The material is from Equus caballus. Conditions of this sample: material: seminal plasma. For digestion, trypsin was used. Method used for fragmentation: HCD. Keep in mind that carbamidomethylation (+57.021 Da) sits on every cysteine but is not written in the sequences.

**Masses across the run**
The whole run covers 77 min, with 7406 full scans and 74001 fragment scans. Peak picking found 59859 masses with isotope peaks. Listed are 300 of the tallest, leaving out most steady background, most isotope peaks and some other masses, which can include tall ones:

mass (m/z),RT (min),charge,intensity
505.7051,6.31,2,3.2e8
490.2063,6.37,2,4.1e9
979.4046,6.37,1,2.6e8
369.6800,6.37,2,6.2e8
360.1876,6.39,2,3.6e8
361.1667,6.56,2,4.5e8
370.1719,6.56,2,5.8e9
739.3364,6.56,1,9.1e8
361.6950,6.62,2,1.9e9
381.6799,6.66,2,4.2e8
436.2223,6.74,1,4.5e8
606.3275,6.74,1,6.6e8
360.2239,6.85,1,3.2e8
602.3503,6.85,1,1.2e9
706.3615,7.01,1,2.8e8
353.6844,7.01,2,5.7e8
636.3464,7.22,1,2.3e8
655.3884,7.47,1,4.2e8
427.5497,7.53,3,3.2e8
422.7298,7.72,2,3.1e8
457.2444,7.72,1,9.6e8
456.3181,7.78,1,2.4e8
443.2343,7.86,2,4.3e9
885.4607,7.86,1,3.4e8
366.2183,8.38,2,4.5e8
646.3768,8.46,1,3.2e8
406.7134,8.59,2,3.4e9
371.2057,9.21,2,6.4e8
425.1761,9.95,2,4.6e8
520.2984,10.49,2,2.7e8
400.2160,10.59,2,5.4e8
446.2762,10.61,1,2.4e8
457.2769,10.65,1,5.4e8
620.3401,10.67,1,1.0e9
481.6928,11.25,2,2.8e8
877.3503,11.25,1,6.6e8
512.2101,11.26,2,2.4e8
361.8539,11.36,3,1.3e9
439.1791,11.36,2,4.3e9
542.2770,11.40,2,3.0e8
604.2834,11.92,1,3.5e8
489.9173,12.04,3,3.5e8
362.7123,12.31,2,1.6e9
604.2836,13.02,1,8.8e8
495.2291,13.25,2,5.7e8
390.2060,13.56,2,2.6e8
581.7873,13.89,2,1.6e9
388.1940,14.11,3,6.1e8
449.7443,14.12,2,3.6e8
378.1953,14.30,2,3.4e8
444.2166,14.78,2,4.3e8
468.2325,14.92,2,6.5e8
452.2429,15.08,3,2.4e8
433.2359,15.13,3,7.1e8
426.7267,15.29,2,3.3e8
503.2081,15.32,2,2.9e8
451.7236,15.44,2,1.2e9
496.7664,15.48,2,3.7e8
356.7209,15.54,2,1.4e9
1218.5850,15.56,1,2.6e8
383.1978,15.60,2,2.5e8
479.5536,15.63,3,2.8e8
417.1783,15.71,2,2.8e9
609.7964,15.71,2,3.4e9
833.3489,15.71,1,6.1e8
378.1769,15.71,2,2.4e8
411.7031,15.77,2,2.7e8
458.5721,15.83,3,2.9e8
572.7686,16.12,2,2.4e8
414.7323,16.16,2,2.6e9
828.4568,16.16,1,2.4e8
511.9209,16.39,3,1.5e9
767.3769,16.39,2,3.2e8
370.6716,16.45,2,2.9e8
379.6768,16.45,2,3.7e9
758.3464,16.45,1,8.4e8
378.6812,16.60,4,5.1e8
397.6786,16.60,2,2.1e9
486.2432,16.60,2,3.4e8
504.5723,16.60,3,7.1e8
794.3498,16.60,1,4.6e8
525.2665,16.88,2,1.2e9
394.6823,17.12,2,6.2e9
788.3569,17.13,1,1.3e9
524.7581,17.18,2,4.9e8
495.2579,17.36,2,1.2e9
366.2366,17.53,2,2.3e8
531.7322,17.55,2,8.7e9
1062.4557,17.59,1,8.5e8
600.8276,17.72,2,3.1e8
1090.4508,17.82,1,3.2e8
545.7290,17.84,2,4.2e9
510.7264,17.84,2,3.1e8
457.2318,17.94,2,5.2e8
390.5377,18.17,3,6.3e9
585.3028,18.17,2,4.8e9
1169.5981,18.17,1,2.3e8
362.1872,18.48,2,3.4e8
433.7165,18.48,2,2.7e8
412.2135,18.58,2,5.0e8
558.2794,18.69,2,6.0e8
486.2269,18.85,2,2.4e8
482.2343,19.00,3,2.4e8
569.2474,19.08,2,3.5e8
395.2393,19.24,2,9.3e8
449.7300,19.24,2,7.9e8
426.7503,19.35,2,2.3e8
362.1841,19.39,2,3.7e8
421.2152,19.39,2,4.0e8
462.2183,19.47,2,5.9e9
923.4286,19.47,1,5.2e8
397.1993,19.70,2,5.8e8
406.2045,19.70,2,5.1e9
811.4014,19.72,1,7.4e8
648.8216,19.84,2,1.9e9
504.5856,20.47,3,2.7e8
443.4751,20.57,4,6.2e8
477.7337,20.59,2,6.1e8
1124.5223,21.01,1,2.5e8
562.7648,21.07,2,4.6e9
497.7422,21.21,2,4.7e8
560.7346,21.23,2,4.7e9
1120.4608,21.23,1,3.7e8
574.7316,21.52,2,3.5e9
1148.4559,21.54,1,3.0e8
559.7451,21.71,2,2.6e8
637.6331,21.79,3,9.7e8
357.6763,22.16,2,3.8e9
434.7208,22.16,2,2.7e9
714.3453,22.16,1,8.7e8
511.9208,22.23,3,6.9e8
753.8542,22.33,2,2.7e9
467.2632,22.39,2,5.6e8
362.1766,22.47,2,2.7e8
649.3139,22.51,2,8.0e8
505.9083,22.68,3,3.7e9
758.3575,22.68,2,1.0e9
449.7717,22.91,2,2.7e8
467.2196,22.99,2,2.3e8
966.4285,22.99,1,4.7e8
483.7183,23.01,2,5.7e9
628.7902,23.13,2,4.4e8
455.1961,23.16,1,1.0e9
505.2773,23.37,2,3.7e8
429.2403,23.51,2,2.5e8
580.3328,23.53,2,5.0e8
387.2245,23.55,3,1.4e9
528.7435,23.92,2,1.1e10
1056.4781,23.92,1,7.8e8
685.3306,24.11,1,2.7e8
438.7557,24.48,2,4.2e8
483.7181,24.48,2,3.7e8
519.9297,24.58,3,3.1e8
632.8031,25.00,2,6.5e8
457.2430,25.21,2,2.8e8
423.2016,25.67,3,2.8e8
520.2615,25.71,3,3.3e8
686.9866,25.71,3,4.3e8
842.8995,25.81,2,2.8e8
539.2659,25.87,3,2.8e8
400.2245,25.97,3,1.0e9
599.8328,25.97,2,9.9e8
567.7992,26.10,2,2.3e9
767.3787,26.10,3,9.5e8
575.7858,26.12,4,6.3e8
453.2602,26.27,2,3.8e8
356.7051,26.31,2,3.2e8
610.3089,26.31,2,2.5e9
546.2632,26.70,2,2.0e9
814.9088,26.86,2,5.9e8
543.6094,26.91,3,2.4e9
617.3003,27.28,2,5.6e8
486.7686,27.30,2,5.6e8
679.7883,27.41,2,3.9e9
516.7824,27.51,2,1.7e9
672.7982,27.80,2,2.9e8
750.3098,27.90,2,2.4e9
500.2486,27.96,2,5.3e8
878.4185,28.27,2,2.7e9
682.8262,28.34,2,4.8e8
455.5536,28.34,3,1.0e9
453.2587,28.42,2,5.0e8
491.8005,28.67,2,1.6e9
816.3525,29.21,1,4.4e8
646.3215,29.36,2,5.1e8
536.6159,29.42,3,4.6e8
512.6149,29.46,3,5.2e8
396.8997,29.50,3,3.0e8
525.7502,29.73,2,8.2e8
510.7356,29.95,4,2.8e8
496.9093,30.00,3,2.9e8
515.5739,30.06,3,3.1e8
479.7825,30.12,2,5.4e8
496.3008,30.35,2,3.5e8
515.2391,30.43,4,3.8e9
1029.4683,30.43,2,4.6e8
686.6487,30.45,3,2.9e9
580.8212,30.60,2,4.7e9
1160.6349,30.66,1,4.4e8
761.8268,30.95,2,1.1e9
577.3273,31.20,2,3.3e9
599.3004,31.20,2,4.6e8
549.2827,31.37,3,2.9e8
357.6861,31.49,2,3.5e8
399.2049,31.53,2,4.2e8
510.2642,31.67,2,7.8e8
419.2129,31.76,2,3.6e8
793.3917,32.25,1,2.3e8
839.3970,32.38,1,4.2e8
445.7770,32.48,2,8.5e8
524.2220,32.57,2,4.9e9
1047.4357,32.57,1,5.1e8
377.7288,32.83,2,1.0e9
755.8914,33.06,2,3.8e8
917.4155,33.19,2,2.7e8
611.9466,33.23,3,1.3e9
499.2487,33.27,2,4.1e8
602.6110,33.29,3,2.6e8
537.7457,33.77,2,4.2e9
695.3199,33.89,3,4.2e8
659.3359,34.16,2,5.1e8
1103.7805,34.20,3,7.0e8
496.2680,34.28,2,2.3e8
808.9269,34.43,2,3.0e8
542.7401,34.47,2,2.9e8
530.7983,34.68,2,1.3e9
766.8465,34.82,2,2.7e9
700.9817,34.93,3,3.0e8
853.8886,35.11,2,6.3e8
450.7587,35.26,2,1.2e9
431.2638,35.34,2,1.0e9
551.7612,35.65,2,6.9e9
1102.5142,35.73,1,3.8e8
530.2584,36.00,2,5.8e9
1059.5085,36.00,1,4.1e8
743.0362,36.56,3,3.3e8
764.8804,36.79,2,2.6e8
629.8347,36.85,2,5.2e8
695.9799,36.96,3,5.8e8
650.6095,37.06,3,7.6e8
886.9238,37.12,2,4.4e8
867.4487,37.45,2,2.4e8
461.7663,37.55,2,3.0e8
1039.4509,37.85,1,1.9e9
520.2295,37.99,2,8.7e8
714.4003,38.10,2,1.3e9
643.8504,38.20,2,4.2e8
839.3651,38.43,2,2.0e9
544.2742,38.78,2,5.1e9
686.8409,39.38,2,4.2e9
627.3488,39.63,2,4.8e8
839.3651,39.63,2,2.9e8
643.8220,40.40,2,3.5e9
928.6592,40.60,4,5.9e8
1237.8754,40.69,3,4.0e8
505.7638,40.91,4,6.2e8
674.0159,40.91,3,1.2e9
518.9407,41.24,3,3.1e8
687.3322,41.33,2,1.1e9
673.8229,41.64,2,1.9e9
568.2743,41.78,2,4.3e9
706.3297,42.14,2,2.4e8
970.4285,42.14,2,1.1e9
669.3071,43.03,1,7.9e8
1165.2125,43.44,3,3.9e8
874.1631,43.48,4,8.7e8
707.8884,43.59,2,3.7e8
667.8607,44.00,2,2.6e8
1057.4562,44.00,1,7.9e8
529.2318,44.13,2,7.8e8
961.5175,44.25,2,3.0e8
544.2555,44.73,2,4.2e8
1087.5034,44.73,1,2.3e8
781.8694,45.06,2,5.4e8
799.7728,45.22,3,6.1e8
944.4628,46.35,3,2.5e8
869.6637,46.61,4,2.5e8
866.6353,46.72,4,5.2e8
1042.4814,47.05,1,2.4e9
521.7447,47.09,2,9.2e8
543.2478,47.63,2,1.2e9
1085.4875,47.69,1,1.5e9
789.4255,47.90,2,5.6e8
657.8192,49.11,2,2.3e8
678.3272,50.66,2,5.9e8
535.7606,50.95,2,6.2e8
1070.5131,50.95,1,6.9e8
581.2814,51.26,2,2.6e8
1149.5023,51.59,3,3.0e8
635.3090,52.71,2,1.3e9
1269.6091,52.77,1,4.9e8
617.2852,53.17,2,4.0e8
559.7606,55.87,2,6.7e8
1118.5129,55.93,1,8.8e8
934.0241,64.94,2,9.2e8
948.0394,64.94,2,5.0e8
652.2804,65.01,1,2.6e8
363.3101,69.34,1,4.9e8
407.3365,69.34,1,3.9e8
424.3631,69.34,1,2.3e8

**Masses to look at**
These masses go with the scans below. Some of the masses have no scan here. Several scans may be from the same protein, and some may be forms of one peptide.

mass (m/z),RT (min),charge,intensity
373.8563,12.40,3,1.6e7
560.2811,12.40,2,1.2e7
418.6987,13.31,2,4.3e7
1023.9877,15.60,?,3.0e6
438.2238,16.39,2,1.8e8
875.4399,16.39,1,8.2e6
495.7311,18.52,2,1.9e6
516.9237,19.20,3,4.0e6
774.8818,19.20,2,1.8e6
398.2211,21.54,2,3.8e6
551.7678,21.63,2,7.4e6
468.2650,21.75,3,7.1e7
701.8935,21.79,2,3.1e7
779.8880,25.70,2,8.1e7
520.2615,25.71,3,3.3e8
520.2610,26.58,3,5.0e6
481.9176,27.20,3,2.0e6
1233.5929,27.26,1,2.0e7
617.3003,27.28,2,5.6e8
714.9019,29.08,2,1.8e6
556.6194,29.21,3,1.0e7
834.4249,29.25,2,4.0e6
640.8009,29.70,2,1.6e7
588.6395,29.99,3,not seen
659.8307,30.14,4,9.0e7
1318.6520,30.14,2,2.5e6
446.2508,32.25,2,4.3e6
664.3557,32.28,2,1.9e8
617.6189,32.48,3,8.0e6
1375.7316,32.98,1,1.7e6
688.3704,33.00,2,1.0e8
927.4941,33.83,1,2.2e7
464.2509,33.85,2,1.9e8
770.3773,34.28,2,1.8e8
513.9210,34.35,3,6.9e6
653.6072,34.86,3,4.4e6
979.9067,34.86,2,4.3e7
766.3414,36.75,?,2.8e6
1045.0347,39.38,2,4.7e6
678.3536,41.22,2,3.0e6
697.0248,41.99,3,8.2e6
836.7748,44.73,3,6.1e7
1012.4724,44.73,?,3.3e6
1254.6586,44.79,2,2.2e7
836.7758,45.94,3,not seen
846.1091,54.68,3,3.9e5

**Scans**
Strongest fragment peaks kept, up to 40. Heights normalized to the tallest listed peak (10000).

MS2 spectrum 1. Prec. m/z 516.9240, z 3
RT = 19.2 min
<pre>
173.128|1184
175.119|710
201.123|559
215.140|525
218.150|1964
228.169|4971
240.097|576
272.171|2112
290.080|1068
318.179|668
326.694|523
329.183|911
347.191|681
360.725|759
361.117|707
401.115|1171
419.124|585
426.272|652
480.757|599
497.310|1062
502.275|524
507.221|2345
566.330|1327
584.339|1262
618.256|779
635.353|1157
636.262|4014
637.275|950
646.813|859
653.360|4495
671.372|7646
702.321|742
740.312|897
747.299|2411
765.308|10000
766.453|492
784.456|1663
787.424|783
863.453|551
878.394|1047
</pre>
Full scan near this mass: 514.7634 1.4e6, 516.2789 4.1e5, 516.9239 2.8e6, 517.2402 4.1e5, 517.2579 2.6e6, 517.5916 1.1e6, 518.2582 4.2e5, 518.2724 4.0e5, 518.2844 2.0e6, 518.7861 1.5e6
Shortlist:
1. KPLSASSIEECEAK, probability 0.99
Interpreted peaks:
218.150,y2
347.191,y3
507.221,y4
636.262,y5
765.308,y6
878.394,y7
426.272,b4
497.310,b5
584.339,b6
671.372,b7
784.456,b8
201.123,y2-NH3
329.183,y3-H2O
618.256,y5-H2O
747.299,y6-H2O
702.321,y13-NH3²⁺
566.330,b6-H2O
653.360,b7-H2O
766.453,b8-H2O
290.080,int EC
361.117,int CEA
401.115,int EEC-H2O
419.124,int EEC

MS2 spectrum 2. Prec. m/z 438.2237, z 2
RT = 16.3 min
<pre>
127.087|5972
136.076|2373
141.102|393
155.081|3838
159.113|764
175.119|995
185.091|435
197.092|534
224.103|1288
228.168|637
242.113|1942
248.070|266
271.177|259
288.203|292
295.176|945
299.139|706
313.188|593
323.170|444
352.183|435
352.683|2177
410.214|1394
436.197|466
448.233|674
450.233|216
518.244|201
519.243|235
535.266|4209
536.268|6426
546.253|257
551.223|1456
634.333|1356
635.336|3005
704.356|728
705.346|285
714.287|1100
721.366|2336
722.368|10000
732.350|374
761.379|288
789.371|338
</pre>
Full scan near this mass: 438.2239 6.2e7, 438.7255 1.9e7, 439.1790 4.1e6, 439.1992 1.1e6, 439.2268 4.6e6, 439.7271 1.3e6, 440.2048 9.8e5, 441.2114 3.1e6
Shortlist:
1. GPSVSCIR, probability 0.99
Interpreted peaks:
175.119,y1
288.203,y2
448.233,y3
535.266,y4
634.333,y5
721.366,y6
155.081,b2
242.113,b3
271.177,y2-NH3
518.244,y4-NH3
352.183,y6-H2O²⁺
224.103,b3-H2O
323.170,b4-H2O
127.087,a2

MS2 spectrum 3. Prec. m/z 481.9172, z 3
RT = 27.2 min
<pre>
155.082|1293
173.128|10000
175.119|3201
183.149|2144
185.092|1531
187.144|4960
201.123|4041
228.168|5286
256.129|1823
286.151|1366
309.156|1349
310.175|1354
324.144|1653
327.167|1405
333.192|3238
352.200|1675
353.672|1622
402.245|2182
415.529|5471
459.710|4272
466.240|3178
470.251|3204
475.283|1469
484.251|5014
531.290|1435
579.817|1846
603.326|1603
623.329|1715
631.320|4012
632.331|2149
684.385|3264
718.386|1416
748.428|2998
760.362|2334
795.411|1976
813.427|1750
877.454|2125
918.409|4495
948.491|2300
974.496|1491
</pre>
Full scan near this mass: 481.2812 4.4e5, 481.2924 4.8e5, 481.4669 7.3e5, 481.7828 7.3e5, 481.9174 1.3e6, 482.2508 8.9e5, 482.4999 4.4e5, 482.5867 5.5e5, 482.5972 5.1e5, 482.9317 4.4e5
Shortlist:
1. ERPTFETLHWK, probability 0.99
Interpreted peaks:
333.192,y2
470.251,y3
684.385,y5
813.427,y6
286.151,b2
484.251,b4
631.320,b5
760.362,b6
974.496,b8
795.411,y6-H2O
466.240,b4-H2O
603.326,a5
352.200,int TLH

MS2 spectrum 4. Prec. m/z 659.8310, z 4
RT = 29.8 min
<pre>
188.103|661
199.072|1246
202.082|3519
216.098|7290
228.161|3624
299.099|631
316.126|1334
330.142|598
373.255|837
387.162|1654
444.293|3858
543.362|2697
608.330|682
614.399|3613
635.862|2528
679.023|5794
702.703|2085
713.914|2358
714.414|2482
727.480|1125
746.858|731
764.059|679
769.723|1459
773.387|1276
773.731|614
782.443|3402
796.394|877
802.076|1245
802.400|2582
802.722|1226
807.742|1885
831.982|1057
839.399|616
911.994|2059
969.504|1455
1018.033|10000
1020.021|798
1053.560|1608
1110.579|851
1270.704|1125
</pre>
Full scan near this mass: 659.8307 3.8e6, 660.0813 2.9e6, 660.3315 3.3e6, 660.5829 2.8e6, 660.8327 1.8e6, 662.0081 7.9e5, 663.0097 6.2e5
Shortlist:
1. SQNSNAPDCVHRPPEGYLAVAVVR, probability 0.99
Interpreted peaks:
373.255,y3
444.293,y4
543.362,y5
614.399,y6
727.480,y7
635.862,y12²⁺
713.914,y13²⁺
782.443,y14²⁺
831.982,y15²⁺
911.994,y16²⁺
608.330,y16³⁺
969.504,y17²⁺
1018.033,y18²⁺
679.023,y18³⁺
1053.560,y19²⁺
702.703,y19³⁺
1110.579,y20²⁺
769.723,y21³⁺
807.742,y22³⁺
216.098,b2
330.142,b3
199.072,b2-NH3
188.103,a2
202.082,int NS
316.126,int NSN
387.162,int NSNA
714.414,y13²⁺ iso1

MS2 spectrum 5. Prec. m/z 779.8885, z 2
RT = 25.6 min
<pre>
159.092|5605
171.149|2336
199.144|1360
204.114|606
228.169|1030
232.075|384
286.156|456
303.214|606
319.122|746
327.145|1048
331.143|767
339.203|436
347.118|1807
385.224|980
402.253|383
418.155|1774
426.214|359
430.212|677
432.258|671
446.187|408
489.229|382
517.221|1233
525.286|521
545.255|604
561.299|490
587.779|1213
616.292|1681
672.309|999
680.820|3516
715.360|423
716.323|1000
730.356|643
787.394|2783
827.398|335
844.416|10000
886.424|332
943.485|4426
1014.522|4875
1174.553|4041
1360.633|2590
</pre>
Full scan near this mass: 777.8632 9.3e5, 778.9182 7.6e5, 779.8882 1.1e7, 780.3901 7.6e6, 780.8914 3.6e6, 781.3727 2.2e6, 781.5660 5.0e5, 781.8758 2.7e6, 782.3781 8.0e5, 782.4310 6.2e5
Shortlist:
1. VVWCAVGPEEERK, probability 0.99
Interpreted peaks:
303.214,y2
432.258,y3
561.299,y4
787.394,y6
844.416,y7
943.485,y8
1014.522,y9
1174.553,y10
587.779,y10²⁺
1360.633,y11
680.820,y11²⁺
730.356,y12²⁺
199.144,b2
385.224,b3
545.255,b4
616.292,b5
715.360,b6
827.398,y7-NH3
672.309,y11-NH3²⁺
171.149,a2
232.075,int CA
286.156,int VW
319.122,int WC-CO
331.143,int CAV
347.118,int WC
418.155,int WCA
446.187,int VWC
517.221,int VWCA
159.092,imm. W

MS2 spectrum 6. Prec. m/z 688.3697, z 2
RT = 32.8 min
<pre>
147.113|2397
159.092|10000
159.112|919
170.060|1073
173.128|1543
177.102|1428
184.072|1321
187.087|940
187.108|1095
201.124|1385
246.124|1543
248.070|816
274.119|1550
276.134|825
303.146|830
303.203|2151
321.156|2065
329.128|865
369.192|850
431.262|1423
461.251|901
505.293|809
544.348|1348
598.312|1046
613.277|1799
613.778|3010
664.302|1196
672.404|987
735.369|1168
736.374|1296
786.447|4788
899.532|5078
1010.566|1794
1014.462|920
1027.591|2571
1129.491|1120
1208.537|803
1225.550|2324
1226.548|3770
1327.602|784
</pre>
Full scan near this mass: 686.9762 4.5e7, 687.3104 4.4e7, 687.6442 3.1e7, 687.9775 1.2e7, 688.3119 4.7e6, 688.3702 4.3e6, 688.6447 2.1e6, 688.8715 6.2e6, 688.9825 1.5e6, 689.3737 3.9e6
Shortlist:
1. GSGFQLNQLQGVK, probability 0.99
Interpreted peaks:
147.113,y1
303.203,y3
431.262,y4
544.348,y5
672.404,y6
786.447,y7
899.532,y8
1027.591,y9
1010.566,y9-NH3
184.072,b3-H2O

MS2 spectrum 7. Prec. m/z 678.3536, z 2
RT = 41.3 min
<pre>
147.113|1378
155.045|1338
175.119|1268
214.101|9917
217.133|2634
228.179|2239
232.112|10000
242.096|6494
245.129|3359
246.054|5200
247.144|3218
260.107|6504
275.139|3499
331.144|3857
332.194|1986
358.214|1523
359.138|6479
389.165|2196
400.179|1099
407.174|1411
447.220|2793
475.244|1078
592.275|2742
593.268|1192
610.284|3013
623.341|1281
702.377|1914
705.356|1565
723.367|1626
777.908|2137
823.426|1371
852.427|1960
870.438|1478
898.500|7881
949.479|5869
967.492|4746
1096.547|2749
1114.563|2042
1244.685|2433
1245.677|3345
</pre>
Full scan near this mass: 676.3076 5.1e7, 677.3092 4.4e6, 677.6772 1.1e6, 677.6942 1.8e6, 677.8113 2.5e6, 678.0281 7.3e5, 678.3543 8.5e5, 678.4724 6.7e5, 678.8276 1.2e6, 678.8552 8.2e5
Shortlist:
1. [Formyl]-CGLVPVLAENQK, probability 0.85
Interpreted peaks:
147.113,y1
702.377,y6
898.500,y8
246.054,b2
359.138,b3
967.492,b9
949.479,b9-H2O
331.144,a3

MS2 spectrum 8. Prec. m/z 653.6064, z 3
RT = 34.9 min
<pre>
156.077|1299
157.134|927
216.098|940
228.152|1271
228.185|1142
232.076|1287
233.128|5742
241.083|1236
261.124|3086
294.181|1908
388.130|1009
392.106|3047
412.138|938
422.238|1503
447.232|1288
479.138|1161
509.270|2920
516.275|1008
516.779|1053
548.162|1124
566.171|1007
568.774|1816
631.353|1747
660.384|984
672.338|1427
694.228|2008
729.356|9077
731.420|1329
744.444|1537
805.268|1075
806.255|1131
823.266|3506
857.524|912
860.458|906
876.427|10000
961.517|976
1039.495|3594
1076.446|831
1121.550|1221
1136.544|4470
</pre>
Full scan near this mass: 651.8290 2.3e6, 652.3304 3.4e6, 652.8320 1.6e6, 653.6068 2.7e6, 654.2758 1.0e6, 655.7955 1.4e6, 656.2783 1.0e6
Shortlist:
1. CACSSQEPYFGYSGAFK, probability 0.99
Interpreted peaks:
294.181,y2
422.238,y4
509.270,y5
672.338,y6
729.356,y7
876.427,y8
1039.495,y9
1136.544,y10
568.774,y10²⁺
232.076,b2
392.106,b3
479.138,b4
566.171,b5
694.228,b6
823.266,b7
548.162,b5-H2O
805.268,b7-H2O
216.098,int SQ
233.128,int PY-CO
261.124,int PY

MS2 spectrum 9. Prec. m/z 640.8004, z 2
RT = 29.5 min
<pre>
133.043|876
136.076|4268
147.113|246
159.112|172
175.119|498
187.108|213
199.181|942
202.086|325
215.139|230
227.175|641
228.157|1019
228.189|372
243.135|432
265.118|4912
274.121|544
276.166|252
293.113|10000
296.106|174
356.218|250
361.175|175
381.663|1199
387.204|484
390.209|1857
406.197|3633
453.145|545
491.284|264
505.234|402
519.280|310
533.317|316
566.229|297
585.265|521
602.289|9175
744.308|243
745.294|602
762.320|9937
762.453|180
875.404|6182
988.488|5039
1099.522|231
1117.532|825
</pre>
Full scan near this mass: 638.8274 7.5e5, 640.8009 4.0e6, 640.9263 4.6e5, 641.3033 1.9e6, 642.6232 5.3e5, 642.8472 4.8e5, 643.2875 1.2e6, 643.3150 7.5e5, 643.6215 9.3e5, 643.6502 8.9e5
Shortlist:
1. YELLCPDNTR, probability 0.99
Interpreted peaks:
175.119,y1
276.166,y2
390.209,y3
505.234,y4
602.289,y5
762.320,y6
381.663,y6²⁺
875.404,y7
988.488,y8
1117.532,y9
293.113,b2
406.197,b3
519.280,b4
585.265,y5-NH3
744.308,y6-H2O
745.294,y6-NH3
1099.522,y9-H2O
265.118,a2
491.284,a4
199.181,int LL-CO
215.139,int EL-CO
227.175,int LL
243.135,int EL
274.121,int LC
356.218,int ELL
387.204,int LLC
133.043,imm. C(cam)
136.076,imm. Y

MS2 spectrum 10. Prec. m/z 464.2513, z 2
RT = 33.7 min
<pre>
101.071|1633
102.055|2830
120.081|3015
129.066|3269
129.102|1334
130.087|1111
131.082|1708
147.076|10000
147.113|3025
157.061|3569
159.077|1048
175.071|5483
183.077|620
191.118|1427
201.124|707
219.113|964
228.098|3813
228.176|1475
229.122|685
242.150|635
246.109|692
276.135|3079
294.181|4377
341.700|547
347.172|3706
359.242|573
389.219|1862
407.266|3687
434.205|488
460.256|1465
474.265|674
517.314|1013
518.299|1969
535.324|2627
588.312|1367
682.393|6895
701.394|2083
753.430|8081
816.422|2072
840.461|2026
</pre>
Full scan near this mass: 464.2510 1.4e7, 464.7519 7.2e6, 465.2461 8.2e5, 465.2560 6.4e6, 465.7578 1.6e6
Shortlist:
1. SSAFQLFK, probability 0.99
Interpreted peaks:
147.113,y1
294.181,y2
407.266,y3
535.324,y4
682.393,y5
341.700,y5²⁺
753.430,y6
840.461,y7
175.071,b2
246.109,b3
129.102,y1-H2O
130.087,y1-NH3
517.314,y4-H2O
518.299,y4-NH3
157.061,b2-H2O
228.098,b3-H2O
147.076,a2
131.082,int SA-CO
159.077,int SA
191.118,int AF-CO
219.113,int AF
242.150,int QL
276.135,int FQ
347.172,int AFQ
389.219,int FQL
434.205,int SAFQ
460.256,int AFQL
101.071,imm. Q
120.081,imm. F

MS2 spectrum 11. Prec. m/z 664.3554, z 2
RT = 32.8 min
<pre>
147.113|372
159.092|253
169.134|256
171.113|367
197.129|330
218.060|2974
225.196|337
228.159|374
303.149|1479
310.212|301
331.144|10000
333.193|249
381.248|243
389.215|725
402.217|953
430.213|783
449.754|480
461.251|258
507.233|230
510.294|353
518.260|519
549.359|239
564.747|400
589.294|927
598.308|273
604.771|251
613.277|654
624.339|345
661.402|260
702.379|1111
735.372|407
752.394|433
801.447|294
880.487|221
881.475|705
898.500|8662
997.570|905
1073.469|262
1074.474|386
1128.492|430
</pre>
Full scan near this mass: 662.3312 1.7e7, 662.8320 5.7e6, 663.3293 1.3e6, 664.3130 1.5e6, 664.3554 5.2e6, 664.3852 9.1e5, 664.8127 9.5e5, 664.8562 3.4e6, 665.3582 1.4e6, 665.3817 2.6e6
Compared with scan 7, this peptide measures about 28.00 Da lighter. Recurring here: that scan's y1, y6 and y8. Moved by the same mass: that scan's b2 to 218.060, b3 to 331.144.
Shortlist:
1. CGLVPVLAENQK, probability 0.99
Interpreted peaks:
147.113,y1
389.215,y3
518.260,y4
589.294,y5
702.379,y6
801.447,y7
898.500,y8
449.754,y8²⁺
997.570,y9
218.060,b2
331.144,b3
430.213,b4
880.487,y8-H2O
881.475,y8-NH3
303.149,a3
402.217,a4
169.134,int VP-CO
171.113,int GL
197.129,int VP
310.212,int LVP
381.248,int PVLA
510.294,int PVLAE
624.339,int PVLAEN

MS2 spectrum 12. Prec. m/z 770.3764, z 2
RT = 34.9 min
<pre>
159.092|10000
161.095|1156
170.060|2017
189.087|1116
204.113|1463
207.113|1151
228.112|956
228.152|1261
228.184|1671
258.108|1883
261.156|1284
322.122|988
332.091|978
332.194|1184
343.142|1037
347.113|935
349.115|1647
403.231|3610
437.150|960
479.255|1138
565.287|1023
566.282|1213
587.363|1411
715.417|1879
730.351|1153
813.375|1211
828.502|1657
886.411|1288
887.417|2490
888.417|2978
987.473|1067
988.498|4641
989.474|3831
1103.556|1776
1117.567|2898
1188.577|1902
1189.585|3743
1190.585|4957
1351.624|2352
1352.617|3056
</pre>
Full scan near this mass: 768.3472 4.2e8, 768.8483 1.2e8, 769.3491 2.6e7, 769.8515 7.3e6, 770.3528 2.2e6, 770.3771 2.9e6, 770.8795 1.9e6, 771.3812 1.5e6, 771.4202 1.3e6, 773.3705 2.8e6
Shortlist:
1. TSSFECIQAIAANK, probability 0.99
Interpreted peaks:
261.156,y2
332.194,y3
403.231,y4
587.363,y6
715.417,y7
828.502,y8
1117.567,y10
189.087,b2
258.108,b3-H2O
161.095,a2
437.150,int FEC

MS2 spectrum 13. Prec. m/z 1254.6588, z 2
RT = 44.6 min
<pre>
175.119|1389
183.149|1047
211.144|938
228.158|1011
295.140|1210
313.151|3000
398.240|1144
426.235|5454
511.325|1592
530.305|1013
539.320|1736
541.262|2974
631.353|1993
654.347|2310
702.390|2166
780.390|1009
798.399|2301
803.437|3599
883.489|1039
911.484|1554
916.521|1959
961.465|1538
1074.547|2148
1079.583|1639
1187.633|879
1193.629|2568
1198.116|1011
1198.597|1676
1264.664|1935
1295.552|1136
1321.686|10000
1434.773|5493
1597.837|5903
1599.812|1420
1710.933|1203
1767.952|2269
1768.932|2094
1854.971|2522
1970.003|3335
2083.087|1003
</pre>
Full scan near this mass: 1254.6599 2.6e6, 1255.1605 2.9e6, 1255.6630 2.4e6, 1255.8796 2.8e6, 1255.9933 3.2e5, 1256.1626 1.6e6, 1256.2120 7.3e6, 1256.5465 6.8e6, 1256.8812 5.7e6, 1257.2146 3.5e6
Shortlist:
1. IPSQIDSGLYLGANYLTATQNLR, probability 0.99
Interpreted peaks:
175.119,y1
530.305,y4
631.353,y5
702.390,y6
803.437,y7
916.521,y8
1079.583,y9
1193.629,y10
1264.664,y11
1321.686,y12
1434.773,y13
1597.837,y14
1710.933,y15
1767.952,y16
1854.971,y17
1970.003,y18
2083.087,y19
1198.116,y22²⁺
211.144,b2
426.235,b4
539.320,b5
654.347,b6
798.399,b8
911.484,b9
1074.547,b10
1187.633,b11
780.390,b8-H2O
183.149,a2
398.240,a4
511.325,a5
883.489,a9
295.140,int PSQ-H2O
313.151,int PSQ
541.262,int PSQID

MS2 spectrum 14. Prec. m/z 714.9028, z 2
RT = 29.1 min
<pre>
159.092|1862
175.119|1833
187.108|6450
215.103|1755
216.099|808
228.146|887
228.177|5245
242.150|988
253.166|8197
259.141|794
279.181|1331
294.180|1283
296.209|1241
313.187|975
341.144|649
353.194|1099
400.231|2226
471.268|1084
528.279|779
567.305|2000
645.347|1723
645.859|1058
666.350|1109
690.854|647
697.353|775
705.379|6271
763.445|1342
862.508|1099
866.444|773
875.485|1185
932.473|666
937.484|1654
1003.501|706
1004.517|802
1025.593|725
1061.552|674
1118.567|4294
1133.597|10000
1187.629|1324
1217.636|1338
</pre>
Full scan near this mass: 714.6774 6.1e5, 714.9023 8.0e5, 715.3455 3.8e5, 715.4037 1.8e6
Shortlist:
1. [Delta:H(2)C(2)]-LRPVAAEVYQTR, probability 0.80
Interpreted peaks:
175.119,y1
666.350,y5
866.444,y7
937.484,y8
1133.597,y10
567.305,y10²⁺
645.347,y11²⁺
296.209,b2
763.445,b7
862.508,b8
1025.593,b9
259.141,y2-NH3
279.181,b2-NH3
242.150,int VAA

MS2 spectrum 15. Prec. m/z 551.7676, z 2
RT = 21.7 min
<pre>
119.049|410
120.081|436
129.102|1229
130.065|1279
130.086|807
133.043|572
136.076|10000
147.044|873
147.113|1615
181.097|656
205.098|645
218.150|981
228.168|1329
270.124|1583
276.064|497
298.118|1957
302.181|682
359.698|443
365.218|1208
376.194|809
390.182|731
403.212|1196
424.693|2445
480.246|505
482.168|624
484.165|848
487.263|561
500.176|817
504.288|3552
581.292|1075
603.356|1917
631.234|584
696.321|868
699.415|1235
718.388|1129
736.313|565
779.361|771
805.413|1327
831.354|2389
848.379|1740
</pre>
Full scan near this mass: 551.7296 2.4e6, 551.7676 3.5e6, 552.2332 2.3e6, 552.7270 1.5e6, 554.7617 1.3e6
Shortlist:
1. [Gln->pyro-Glu]-QWSDVSNRK, probability 0.99
Interpreted peaks:
147.113,y1
504.288,y4
603.356,y5
302.181,y5²⁺
718.388,y6
359.698,y6²⁺
805.413,y7
403.212,y7²⁺
298.118,b2
500.176,b4
129.102,y1-H2O
130.086,y1-NH3
487.263,y4-NH3
482.168,b4-H2O
270.124,a2

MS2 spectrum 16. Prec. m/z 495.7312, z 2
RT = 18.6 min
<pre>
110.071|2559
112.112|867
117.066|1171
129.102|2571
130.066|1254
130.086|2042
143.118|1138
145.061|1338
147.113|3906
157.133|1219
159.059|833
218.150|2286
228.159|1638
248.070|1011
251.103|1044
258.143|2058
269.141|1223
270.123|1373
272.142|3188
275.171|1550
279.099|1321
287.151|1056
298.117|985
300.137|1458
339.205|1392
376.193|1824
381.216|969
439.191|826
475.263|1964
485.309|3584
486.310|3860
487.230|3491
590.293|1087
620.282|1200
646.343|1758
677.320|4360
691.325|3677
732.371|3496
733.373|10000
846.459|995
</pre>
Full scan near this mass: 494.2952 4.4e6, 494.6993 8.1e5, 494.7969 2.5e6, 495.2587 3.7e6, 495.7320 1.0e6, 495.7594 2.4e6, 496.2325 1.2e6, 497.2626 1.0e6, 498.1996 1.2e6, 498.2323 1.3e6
Shortlist:
1. [Delta:H(2)C(2)]-LCAGTEADK, probability 0.40
Interpreted peaks:
147.113,y1
620.282,y6
691.325,y7
300.137,b2
129.102,y1-H2O
130.086,y1-NH3
112.112,a1
272.142,a2

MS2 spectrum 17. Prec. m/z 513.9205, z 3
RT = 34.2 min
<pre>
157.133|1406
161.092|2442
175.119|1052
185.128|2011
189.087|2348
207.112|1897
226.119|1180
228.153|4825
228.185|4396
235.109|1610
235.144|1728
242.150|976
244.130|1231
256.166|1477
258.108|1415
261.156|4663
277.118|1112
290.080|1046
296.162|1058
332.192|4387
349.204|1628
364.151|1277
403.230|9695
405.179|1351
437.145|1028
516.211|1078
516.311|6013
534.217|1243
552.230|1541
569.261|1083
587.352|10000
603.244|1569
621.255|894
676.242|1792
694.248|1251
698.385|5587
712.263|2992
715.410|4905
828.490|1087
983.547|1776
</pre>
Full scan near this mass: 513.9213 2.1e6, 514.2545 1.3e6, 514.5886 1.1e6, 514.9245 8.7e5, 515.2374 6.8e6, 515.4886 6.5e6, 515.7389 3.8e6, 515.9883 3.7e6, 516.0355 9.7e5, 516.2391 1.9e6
The same neutral mass as scan 12, in a different charge state. The peaks in common include scan 12's b2, y2, y3, y4, y6, y7 and y8.
Shortlist:
1. TSSFECIQAIAANK, probability 0.99
Interpreted peaks:
261.156,y2
332.192,y3
403.230,y4
516.311,y5
587.352,y6
715.410,y7
828.490,y8
189.087,b2
552.230,b5
712.263,b6
244.130,y2-NH3
698.385,y7-NH3
258.108,b3-H2O
405.179,b4-H2O
534.217,b5-H2O
694.248,b6-H2O
161.092,a2
157.133,int AI-CO
185.128,int AI
207.112,int SF-CO
235.109,int SF
242.150,int IQ
256.166,int AIA
277.118,int FE
290.080,int EC
364.151,int SFE

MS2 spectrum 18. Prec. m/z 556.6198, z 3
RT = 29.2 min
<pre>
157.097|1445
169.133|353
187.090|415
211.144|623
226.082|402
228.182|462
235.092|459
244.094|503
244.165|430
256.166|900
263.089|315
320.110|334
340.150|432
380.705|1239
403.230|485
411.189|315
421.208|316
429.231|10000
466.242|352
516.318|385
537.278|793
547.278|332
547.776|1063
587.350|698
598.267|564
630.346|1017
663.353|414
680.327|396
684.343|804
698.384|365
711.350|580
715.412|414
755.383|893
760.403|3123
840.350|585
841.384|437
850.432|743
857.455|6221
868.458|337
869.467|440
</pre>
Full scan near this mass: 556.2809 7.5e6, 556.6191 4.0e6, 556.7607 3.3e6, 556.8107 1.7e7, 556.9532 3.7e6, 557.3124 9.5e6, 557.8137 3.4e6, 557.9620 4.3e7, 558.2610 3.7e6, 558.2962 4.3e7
Relative to scan 17, this peptide measures about 128.10 Da heavier. Shared peaks include that scan's y4, y5, y6 and y7. Shifted by that mass: that scan's b5 to 680.327 (b6 here), b6 to 840.350 (b7 here).
Shortlist:
1. KTSSFECIQAIAANK, probability 0.90
Interpreted peaks:
403.230,y4
516.318,y5
587.350,y6
715.412,y7
680.327,b6
840.350,b7
698.384,y7-NH3
711.350,y13-NH3²⁺
Probably mixed in: QDIAFAYQR (2+), giving b2 244.094, y3 466.242, y4 537.278, y5 684.343, y6 755.383

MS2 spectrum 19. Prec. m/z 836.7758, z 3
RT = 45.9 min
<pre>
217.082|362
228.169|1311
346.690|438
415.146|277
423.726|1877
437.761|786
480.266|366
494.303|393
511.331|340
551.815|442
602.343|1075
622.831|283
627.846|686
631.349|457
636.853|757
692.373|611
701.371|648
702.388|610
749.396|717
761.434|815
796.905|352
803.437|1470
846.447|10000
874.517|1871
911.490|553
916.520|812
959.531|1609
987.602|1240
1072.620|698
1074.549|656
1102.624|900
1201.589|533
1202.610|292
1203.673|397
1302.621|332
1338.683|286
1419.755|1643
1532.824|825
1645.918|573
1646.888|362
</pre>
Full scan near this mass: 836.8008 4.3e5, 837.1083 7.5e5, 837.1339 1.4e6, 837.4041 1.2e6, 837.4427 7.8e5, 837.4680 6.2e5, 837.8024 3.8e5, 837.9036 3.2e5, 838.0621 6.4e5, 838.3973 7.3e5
Same neutral mass as scan 13, in a different charge state. Shared peaks include scan 13's b9, b10, y5, y6, y7 and y8.
Shortlist:
1. IPSQIDSGLYLGANYLTATQNLR, probability 0.90
Interpreted peaks:
631.349,y5
702.388,y6
803.437,y7
916.520,y8
911.490,b9
1074.549,b10

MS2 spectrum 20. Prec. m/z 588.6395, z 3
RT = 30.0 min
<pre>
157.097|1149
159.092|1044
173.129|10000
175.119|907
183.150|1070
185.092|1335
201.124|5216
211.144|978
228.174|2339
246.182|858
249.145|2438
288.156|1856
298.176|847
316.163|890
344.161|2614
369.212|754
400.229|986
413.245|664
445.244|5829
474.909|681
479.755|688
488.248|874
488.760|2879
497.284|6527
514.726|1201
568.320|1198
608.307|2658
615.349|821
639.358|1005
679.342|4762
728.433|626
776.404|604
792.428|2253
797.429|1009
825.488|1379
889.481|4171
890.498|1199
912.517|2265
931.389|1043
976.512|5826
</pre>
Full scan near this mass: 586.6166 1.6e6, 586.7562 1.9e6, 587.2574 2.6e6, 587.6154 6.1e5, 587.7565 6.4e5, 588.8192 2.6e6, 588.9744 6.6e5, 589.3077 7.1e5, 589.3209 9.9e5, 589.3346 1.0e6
Shortlist:
1. SLDLSHNSLSAAAPGAPR, probability 0.90
Interpreted peaks:
175.119,y1
400.229,y4
497.284,y5
249.145,y5²⁺
568.320,y6
639.358,y7
797.429,y9
201.124,b2
173.129,a2
288.156,a3

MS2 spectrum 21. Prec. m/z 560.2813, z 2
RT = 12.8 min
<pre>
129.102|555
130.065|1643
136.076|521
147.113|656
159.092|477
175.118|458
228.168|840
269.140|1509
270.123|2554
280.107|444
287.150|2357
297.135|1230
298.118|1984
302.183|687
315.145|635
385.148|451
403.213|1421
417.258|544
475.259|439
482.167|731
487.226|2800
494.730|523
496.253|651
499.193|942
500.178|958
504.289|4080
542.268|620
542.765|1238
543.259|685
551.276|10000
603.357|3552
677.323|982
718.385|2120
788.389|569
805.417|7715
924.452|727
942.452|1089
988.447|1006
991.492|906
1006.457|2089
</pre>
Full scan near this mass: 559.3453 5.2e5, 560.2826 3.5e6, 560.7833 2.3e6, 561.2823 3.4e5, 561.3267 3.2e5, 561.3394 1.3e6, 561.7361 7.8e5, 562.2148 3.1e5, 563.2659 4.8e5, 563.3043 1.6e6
Relative to scan 15, the neutral mass is about 17.03 Da heavier. Shared peaks include scan 15's y1, y4, y5, y5²⁺, y6, y7 and y7²⁺. Moved by the same mass: that scan's b2 to 315.145.
Shortlist:
1. QWSDVSNRK, probability 0.99
Interpreted peaks:
147.113,y1
417.258,y3
504.289,y4
603.357,y5
302.183,y5²⁺
718.385,y6
805.417,y7
403.213,y7²⁺
991.492,y8
496.253,y8²⁺
315.145,b2
487.226,b8²⁺
129.102,y1-H2O
788.389,y7-NH3
297.135,b2-H2O
298.118,b2-NH3
385.148,b3-NH3
499.193,b4-H2O
500.178,b4-NH3
287.150,a2
551.276,prec-H2O²⁺
159.092,imm. W

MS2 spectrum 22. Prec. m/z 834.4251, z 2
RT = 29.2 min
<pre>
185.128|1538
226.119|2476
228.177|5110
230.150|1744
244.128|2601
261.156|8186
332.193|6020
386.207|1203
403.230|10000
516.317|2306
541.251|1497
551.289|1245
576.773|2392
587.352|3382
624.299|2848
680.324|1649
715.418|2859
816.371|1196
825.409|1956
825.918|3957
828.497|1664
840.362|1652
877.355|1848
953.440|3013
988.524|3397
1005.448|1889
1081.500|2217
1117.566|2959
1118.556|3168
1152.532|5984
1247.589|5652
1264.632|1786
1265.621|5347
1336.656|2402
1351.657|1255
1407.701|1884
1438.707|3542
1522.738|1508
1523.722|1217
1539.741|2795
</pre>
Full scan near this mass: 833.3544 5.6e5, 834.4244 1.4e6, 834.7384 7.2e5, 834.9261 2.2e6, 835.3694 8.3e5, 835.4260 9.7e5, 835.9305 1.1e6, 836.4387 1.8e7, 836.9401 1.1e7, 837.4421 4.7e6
Same neutral mass as scan 18, in a different charge state and at about the same time. Recurring here: that scan's b6, b7, y4, y5, y6 and y7.
Shortlist:
1. KTSSFECIQAIAANK, probability 0.99
Interpreted peaks:
261.156,y2
332.193,y3
403.230,y4
516.317,y5
587.352,y6
715.418,y7
828.497,y8
988.524,y9
1117.566,y10
1264.632,y11
1351.657,y12
1438.707,y13
1539.741,y14
230.150,b2
551.289,b5
680.324,b6
840.362,b7
953.440,b8
1081.500,b9
541.251,b9²⁺
1152.532,b10
576.773,b10²⁺
1265.621,b11
1336.656,b12
1407.701,b13
244.128,y2-NH3
1522.738,y14-NH3
386.207,b4-H2O
624.299,b11-H2O²⁺
825.409,prec-H2O²⁺
825.918,prec-NH3²⁺
185.128,int AI

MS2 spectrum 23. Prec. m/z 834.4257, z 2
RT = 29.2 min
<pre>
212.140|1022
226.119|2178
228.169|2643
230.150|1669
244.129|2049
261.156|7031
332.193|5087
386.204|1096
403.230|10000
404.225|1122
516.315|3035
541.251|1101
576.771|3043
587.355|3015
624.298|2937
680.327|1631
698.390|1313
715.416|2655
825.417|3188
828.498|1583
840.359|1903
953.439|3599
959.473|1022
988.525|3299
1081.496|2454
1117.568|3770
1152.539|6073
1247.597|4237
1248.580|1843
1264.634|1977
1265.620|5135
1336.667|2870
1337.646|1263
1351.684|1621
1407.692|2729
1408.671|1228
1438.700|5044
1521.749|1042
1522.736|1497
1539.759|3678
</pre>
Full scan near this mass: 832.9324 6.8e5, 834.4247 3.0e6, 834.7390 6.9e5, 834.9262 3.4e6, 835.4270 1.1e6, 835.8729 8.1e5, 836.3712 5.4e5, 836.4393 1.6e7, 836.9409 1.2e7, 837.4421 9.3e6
Same neutral mass as scan 18, at another charge and at about the same time. Shared peaks include that scan's b6, b7, y4, y5, y6 and y7.
Shortlist:
1. KTSSFECIQAIAANK, probability 0.99
Interpreted peaks:
261.156,y2
332.193,y3
403.230,y4
516.315,y5
587.355,y6
715.416,y7
828.498,y8
988.525,y9
1117.568,y10
1264.634,y11
1438.700,y13
1539.759,y14
230.150,b2
680.327,b6
840.359,b7
953.439,b8
1081.496,b9
541.251,b9²⁺
1152.539,b10
576.771,b10²⁺
1265.620,b11
1336.667,b12
1407.692,b13
1521.749,b14
244.129,y2-NH3
698.390,y7-NH3
1522.736,y14-NH3
212.140,b2-H2O
386.204,b4-H2O
1247.597,b11-H2O
1248.580,b11-NH3
825.417,prec-H2O²⁺

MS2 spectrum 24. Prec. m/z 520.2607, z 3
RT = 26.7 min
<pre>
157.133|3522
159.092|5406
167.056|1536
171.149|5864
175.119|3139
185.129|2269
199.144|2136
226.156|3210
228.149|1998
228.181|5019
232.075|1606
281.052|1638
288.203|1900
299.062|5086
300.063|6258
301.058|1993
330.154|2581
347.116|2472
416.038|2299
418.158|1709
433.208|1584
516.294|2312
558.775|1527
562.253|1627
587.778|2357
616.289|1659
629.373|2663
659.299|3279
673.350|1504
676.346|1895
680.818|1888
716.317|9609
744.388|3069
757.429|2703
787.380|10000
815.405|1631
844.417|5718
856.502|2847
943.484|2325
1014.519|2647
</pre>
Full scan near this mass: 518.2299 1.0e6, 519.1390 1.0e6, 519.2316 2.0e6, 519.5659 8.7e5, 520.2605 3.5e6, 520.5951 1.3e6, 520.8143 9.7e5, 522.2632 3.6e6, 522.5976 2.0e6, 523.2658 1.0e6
Same neutral mass as scan 5, in a different charge state. The peaks in common include scan 5's b2, b5, y7, y8, y9, y10²⁺ and y11²⁺.
Shortlist:
1. VVWCAVGPEEERK, probability 0.99
Interpreted peaks:
844.417,y7
943.484,y8
1014.519,y9
587.778,y10²⁺
680.818,y11²⁺
199.144,b2
616.289,b5
171.149,a2
159.092,imm. W

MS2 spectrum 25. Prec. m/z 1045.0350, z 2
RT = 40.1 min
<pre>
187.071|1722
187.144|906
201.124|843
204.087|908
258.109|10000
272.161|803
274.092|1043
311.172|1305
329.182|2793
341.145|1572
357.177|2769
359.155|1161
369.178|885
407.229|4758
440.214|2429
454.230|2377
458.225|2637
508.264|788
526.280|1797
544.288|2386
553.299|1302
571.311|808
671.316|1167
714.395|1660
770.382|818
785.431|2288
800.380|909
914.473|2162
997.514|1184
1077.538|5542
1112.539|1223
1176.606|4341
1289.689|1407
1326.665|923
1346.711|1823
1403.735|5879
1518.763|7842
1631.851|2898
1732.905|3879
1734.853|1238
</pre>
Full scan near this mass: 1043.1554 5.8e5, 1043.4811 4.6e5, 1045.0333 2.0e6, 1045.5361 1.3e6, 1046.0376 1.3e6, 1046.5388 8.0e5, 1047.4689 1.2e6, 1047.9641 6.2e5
Shortlist:
1. ADAVTLDGGLVYEAGLHPYK, probability 0.99
Interpreted peaks:
407.229,y3
544.288,y4
714.395,y6
785.431,y7
914.473,y8
1077.538,y9
1176.606,y10
1289.689,y11
1346.711,y12
1403.735,y13
1518.763,y14
1631.851,y15
1732.905,y16
187.071,b2
258.109,b3
357.177,b4
458.225,b5
571.311,b6
800.380,b9
526.280,y4-H2O
440.214,b5-H2O
553.299,b6-H2O
329.182,a4
201.124,int VT
272.161,int AVT

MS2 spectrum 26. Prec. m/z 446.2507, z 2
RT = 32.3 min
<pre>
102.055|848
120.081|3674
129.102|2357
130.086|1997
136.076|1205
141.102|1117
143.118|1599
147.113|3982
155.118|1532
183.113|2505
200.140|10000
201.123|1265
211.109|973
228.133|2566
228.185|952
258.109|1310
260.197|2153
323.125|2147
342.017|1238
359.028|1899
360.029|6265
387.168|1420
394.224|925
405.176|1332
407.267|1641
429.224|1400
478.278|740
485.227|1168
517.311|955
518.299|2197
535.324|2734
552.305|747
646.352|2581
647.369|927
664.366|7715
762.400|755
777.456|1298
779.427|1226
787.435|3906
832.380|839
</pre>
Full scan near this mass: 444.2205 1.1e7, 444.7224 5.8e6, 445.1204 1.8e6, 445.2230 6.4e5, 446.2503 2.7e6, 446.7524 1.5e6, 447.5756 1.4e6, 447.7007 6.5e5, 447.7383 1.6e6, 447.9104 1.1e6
Shortlist:
1. NLEQFLK, probability 0.99
Interpreted peaks:
147.113,y1
260.197,y2
407.267,y3
535.324,y4
664.366,y5
777.456,y6
228.133,b2
485.227,b4
129.102,y1-H2O
130.086,y1-NH3
517.311,y4-H2O
518.299,y4-NH3
646.352,y5-H2O
211.109,b2-NH3
200.140,a2
258.109,int EQ
387.168,int EQF-H2O
405.176,int EQF
102.055,imm. E
120.081,imm. F

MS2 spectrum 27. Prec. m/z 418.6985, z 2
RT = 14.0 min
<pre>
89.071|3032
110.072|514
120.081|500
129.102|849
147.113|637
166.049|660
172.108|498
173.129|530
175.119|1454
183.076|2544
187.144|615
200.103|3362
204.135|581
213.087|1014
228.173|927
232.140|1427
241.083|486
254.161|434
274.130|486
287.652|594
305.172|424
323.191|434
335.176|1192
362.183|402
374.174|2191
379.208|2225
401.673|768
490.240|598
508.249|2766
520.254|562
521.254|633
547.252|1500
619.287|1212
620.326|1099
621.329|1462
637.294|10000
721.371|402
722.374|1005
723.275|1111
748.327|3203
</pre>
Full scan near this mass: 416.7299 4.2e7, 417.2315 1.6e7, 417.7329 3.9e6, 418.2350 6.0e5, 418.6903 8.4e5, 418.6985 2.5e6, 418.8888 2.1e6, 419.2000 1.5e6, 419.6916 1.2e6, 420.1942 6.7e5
Shortlist:
1. AQEEFGR, probability 0.99
Interpreted peaks:
175.119,y1
232.140,y2
379.208,y3
508.249,y4
637.294,y5
200.103,b2
362.183,y3-NH3
490.240,y4-H2O
619.287,y5-H2O
748.327,y6-NH3
374.174,y6-H2O²⁺
183.076,b2-NH3
172.108,a2
120.081,imm. F

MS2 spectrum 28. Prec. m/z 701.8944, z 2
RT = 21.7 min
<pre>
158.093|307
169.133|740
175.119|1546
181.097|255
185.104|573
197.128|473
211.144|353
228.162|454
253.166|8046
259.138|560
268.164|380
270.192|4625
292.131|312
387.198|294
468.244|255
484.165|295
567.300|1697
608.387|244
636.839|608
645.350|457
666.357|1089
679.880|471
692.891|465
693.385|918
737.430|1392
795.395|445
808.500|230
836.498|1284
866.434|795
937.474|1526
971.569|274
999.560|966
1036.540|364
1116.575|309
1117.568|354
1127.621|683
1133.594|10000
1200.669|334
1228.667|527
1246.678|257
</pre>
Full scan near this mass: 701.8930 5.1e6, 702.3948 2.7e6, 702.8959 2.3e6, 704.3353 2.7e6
Shortlist:
1. LRPVAAEVYQTR, probability 0.99
Interpreted peaks:
175.119,y1
666.357,y5
795.395,y6
866.434,y7
937.474,y8
1036.540,y9
1133.594,y10
567.300,y10²⁺
645.350,y11²⁺
270.192,b2
608.387,b6
737.430,b7
836.498,b8
999.560,b9
1127.621,b10
1228.667,b11
158.093,y1-NH3
259.138,y2-NH3
387.198,y3-NH3
1116.575,y10-NH3
636.839,y11-NH3²⁺
253.166,b2-NH3
808.500,a8
971.569,a9
1200.669,a11
692.891,prec-H2O²⁺
693.385,prec-NH3²⁺
169.133,int PV-CO
197.128,int PV
268.164,int PVA
292.131,int YQ
468.244,int PVAAE

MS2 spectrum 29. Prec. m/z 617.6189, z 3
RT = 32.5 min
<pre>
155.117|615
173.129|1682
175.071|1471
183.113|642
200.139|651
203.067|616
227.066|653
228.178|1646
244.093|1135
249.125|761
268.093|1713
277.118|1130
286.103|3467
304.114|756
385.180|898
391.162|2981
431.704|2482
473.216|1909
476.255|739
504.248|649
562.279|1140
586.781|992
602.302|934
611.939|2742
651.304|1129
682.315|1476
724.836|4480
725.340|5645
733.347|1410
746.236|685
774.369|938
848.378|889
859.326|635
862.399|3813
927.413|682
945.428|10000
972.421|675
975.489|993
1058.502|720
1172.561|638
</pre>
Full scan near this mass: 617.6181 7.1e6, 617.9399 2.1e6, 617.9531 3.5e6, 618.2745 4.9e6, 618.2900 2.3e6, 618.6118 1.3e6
Shortlist:
1. DSTVFENLPDEADRDK, probability 0.99
Interpreted peaks:
733.347,y6
848.378,y7
945.428,y8
473.216,y8²⁺
1058.502,y9
1172.561,y10
586.781,y10²⁺
651.304,y11²⁺
724.836,y12²⁺
774.369,y13²⁺
203.067,b2
304.114,b3
927.413,y8-H2O
286.103,b3-H2O
175.071,a2
611.939,prec-NH3³⁺
249.125,int FE-CO
277.118,int FE
391.162,int FEN
504.248,int FENL
Probably mixed in: QDGTSCDLIHYCLGGR (3+), giving b2 244.093, y5 562.279, y6 725.340, y7 862.399, y8 975.489

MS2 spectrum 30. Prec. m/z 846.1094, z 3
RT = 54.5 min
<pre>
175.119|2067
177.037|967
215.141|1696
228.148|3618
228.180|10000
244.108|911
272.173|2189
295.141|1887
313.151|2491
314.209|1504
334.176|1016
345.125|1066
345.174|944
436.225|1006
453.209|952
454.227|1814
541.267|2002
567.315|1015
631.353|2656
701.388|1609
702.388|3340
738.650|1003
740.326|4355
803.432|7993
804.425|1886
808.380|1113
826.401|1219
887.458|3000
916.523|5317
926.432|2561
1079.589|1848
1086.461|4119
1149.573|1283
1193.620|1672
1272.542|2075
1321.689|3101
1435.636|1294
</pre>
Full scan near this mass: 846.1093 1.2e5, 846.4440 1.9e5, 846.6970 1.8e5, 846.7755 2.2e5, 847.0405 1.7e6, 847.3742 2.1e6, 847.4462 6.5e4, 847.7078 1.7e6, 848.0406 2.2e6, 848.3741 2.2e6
Against scan 19, this peptide measures about 28.00 Da heavier. Recurring here: that scan's y5, y6, y7 and y8.
Shortlist:
1. [Formyl]-IPSQIDSGLYLGANYLTATQNLR, probability 0.85
Interpreted peaks:
175.119,y1
631.353,y5
702.388,y6
803.432,y7
916.523,y8
1079.589,y9
1193.620,y10
1321.689,y12
1149.573,y21²⁺
454.227,b4
567.315,b5
826.401,b8
436.225,b4-H2O
808.380,b8-H2O
215.141,int LT
295.141,int PSQ-H2O
313.151,int PSQ
334.176,int GLY

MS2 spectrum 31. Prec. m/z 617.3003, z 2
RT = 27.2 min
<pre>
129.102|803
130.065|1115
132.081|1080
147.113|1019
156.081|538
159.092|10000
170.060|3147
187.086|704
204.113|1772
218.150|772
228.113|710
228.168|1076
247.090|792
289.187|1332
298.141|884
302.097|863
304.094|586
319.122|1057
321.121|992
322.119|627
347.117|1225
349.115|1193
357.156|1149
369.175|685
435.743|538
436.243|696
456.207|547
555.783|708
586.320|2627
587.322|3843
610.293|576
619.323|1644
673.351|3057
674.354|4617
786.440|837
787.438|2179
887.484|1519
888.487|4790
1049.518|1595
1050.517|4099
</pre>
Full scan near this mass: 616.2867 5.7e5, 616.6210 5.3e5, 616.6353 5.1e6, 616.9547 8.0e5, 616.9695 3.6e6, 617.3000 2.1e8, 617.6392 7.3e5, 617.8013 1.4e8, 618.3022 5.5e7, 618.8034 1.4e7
Shortlist:
1. WCTISPAEAAK, probability 0.99
Interpreted peaks:
147.113,y1
218.150,y2
289.187,y3
586.320,y6
673.351,y7
786.440,y8
887.484,y9
347.117,b2
129.102,y1-H2O
319.122,a2
298.141,int PAE
369.175,int PAEA
159.092,imm. W

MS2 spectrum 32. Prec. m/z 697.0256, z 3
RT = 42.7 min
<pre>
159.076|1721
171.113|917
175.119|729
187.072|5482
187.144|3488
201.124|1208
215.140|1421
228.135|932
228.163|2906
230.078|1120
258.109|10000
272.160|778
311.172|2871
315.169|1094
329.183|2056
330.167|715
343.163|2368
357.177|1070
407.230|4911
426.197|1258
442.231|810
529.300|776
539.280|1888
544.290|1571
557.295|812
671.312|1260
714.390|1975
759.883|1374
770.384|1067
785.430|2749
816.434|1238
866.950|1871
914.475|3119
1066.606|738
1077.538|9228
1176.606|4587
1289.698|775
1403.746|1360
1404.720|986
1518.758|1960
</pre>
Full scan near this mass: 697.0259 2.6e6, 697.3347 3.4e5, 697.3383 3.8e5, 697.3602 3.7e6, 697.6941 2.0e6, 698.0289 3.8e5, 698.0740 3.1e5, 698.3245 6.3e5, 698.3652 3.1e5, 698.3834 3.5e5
The same neutral mass as scan 25, at another charge, but 3 min later. Recurring here: scan 25's y6, y7, y8, y9, y10, y11, y13 and y14.
Shortlist:
1. ADAVTLDGGLVYEAGLHPYK, probability 0.99
Interpreted peaks:
407.230,y3
544.290,y4
714.390,y6
785.430,y7
914.475,y8
1077.538,y9
1176.606,y10
1289.698,y11
1403.746,y13
1518.758,y14
759.883,y14²⁺
816.434,y15²⁺
866.950,y16²⁺
187.072,b2
258.109,b3
357.177,b4
159.076,a2
329.183,a4
171.113,int AV
187.144,int TL-CO
201.124,int VT
215.140,int TL
228.135,int GGL
230.078,int DGG
272.160,int AVT
330.167,int TLD
343.163,int LDGG

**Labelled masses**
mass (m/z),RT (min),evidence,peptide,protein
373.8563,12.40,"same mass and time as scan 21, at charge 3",QWSDVSNRK,LTF
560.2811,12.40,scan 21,QWSDVSNRK,LTF
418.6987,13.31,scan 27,AQEEFGR,LTF
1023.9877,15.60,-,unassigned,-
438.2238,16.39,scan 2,GPSVSCIR,LTF
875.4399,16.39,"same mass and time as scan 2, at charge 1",GPSVSCIR,LTF
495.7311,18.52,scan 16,[Delta:H(2)C(2)]-LCAGTEADK (only a guess),"LTF, if the peptide is right"
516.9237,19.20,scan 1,KPLSASSIEECEAK,PLG
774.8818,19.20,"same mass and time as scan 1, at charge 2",KPLSASSIEECEAK,PLG
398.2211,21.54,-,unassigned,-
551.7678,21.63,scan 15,[Gln->pyro-Glu]-QWSDVSNRK,LTF
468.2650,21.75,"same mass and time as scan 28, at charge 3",LRPVAAEVYQTR,LTF
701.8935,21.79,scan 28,LRPVAAEVYQTR,LTF
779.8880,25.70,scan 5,VVWCAVGPEEERK,LTF
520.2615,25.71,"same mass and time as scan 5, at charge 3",VVWCAVGPEEERK,LTF
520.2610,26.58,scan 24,VVWCAVGPEEERK,LTF
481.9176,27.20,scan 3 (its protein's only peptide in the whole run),ERPTFETLHWK,FRK (rests on one peptide)
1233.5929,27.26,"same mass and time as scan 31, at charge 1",WCTISPAEAAK,LTF
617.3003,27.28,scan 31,WCTISPAEAAK,LTF
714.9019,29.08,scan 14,[Delta:H(2)C(2)]-LRPVAAEVYQTR (uncertain),"LTF, if the peptide is right"
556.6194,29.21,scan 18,KTSSFECIQAIAANK,LTF
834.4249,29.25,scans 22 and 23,KTSSFECIQAIAANK,LTF
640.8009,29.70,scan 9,YELLCPDNTR,LTF
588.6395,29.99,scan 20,SLDLSHNSLSAAAPGAPR,CD14
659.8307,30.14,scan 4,SQNSNAPDCVHRPPEGYLAVAVVR,LTF
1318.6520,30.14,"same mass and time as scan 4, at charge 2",SQNSNAPDCVHRPPEGYLAVAVVR,LTF
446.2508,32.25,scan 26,NLEQFLK,CD14
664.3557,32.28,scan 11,CGLVPVLAENQK,LTF
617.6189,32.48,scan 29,DSTVFENLPDEADRDK,LTF
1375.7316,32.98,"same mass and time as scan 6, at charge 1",GSGFQLNQLQGVK,LTF
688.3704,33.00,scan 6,GSGFQLNQLQGVK,LTF
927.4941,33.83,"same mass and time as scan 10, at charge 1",SSAFQLFK,LTF
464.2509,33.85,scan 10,SSAFQLFK,LTF
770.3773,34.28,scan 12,TSSFECIQAIAANK,LTF
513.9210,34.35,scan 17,TSSFECIQAIAANK,LTF
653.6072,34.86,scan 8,CACSSQEPYFGYSGAFK,LTF
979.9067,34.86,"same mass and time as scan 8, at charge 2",CACSSQEPYFGYSGAFK,LTF
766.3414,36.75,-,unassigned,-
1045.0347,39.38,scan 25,ADAVTLDGGLVYEAGLHPYK,LTF
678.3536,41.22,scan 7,[Formyl]-CGLVPVLAENQK,LTF
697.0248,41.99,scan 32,ADAVTLDGGLVYEAGLHPYK,LTF
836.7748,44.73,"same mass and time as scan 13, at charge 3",IPSQIDSGLYLGANYLTATQNLR,LTF
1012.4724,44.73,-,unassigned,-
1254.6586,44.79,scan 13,IPSQIDSGLYLGANYLTATQNLR,LTF
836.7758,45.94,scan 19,IPSQIDSGLYLGANYLTATQNLR,LTF
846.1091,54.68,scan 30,[Formyl]-IPSQIDSGLYLGANYLTATQNLR,LTF

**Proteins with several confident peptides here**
- Scans 2, 4, 5, 6, 7, 8, 9, 10, 11, 12, 13, 15, 17, 18, 19, 21, 22, 23, 24, 25, 27, 28, 29, 30, 31 and 32: 17 peptides of Lactotransferrin (LTF, O77811). These scans cover residues 14-24, 37-91, 107-119, 187-203, 217-242, 280-286, 289-296, 316-338, 351-363, 366-374 and 411-446 of its 695 residues. Scans 14 and 16 may belong here too.
- Scans 20 and 26: 2 peptides of Monocyte differentiation antigen CD14 (CD14, Q9TTT3). These scans cover residues 64-70 and 250-267 of its 369 residues.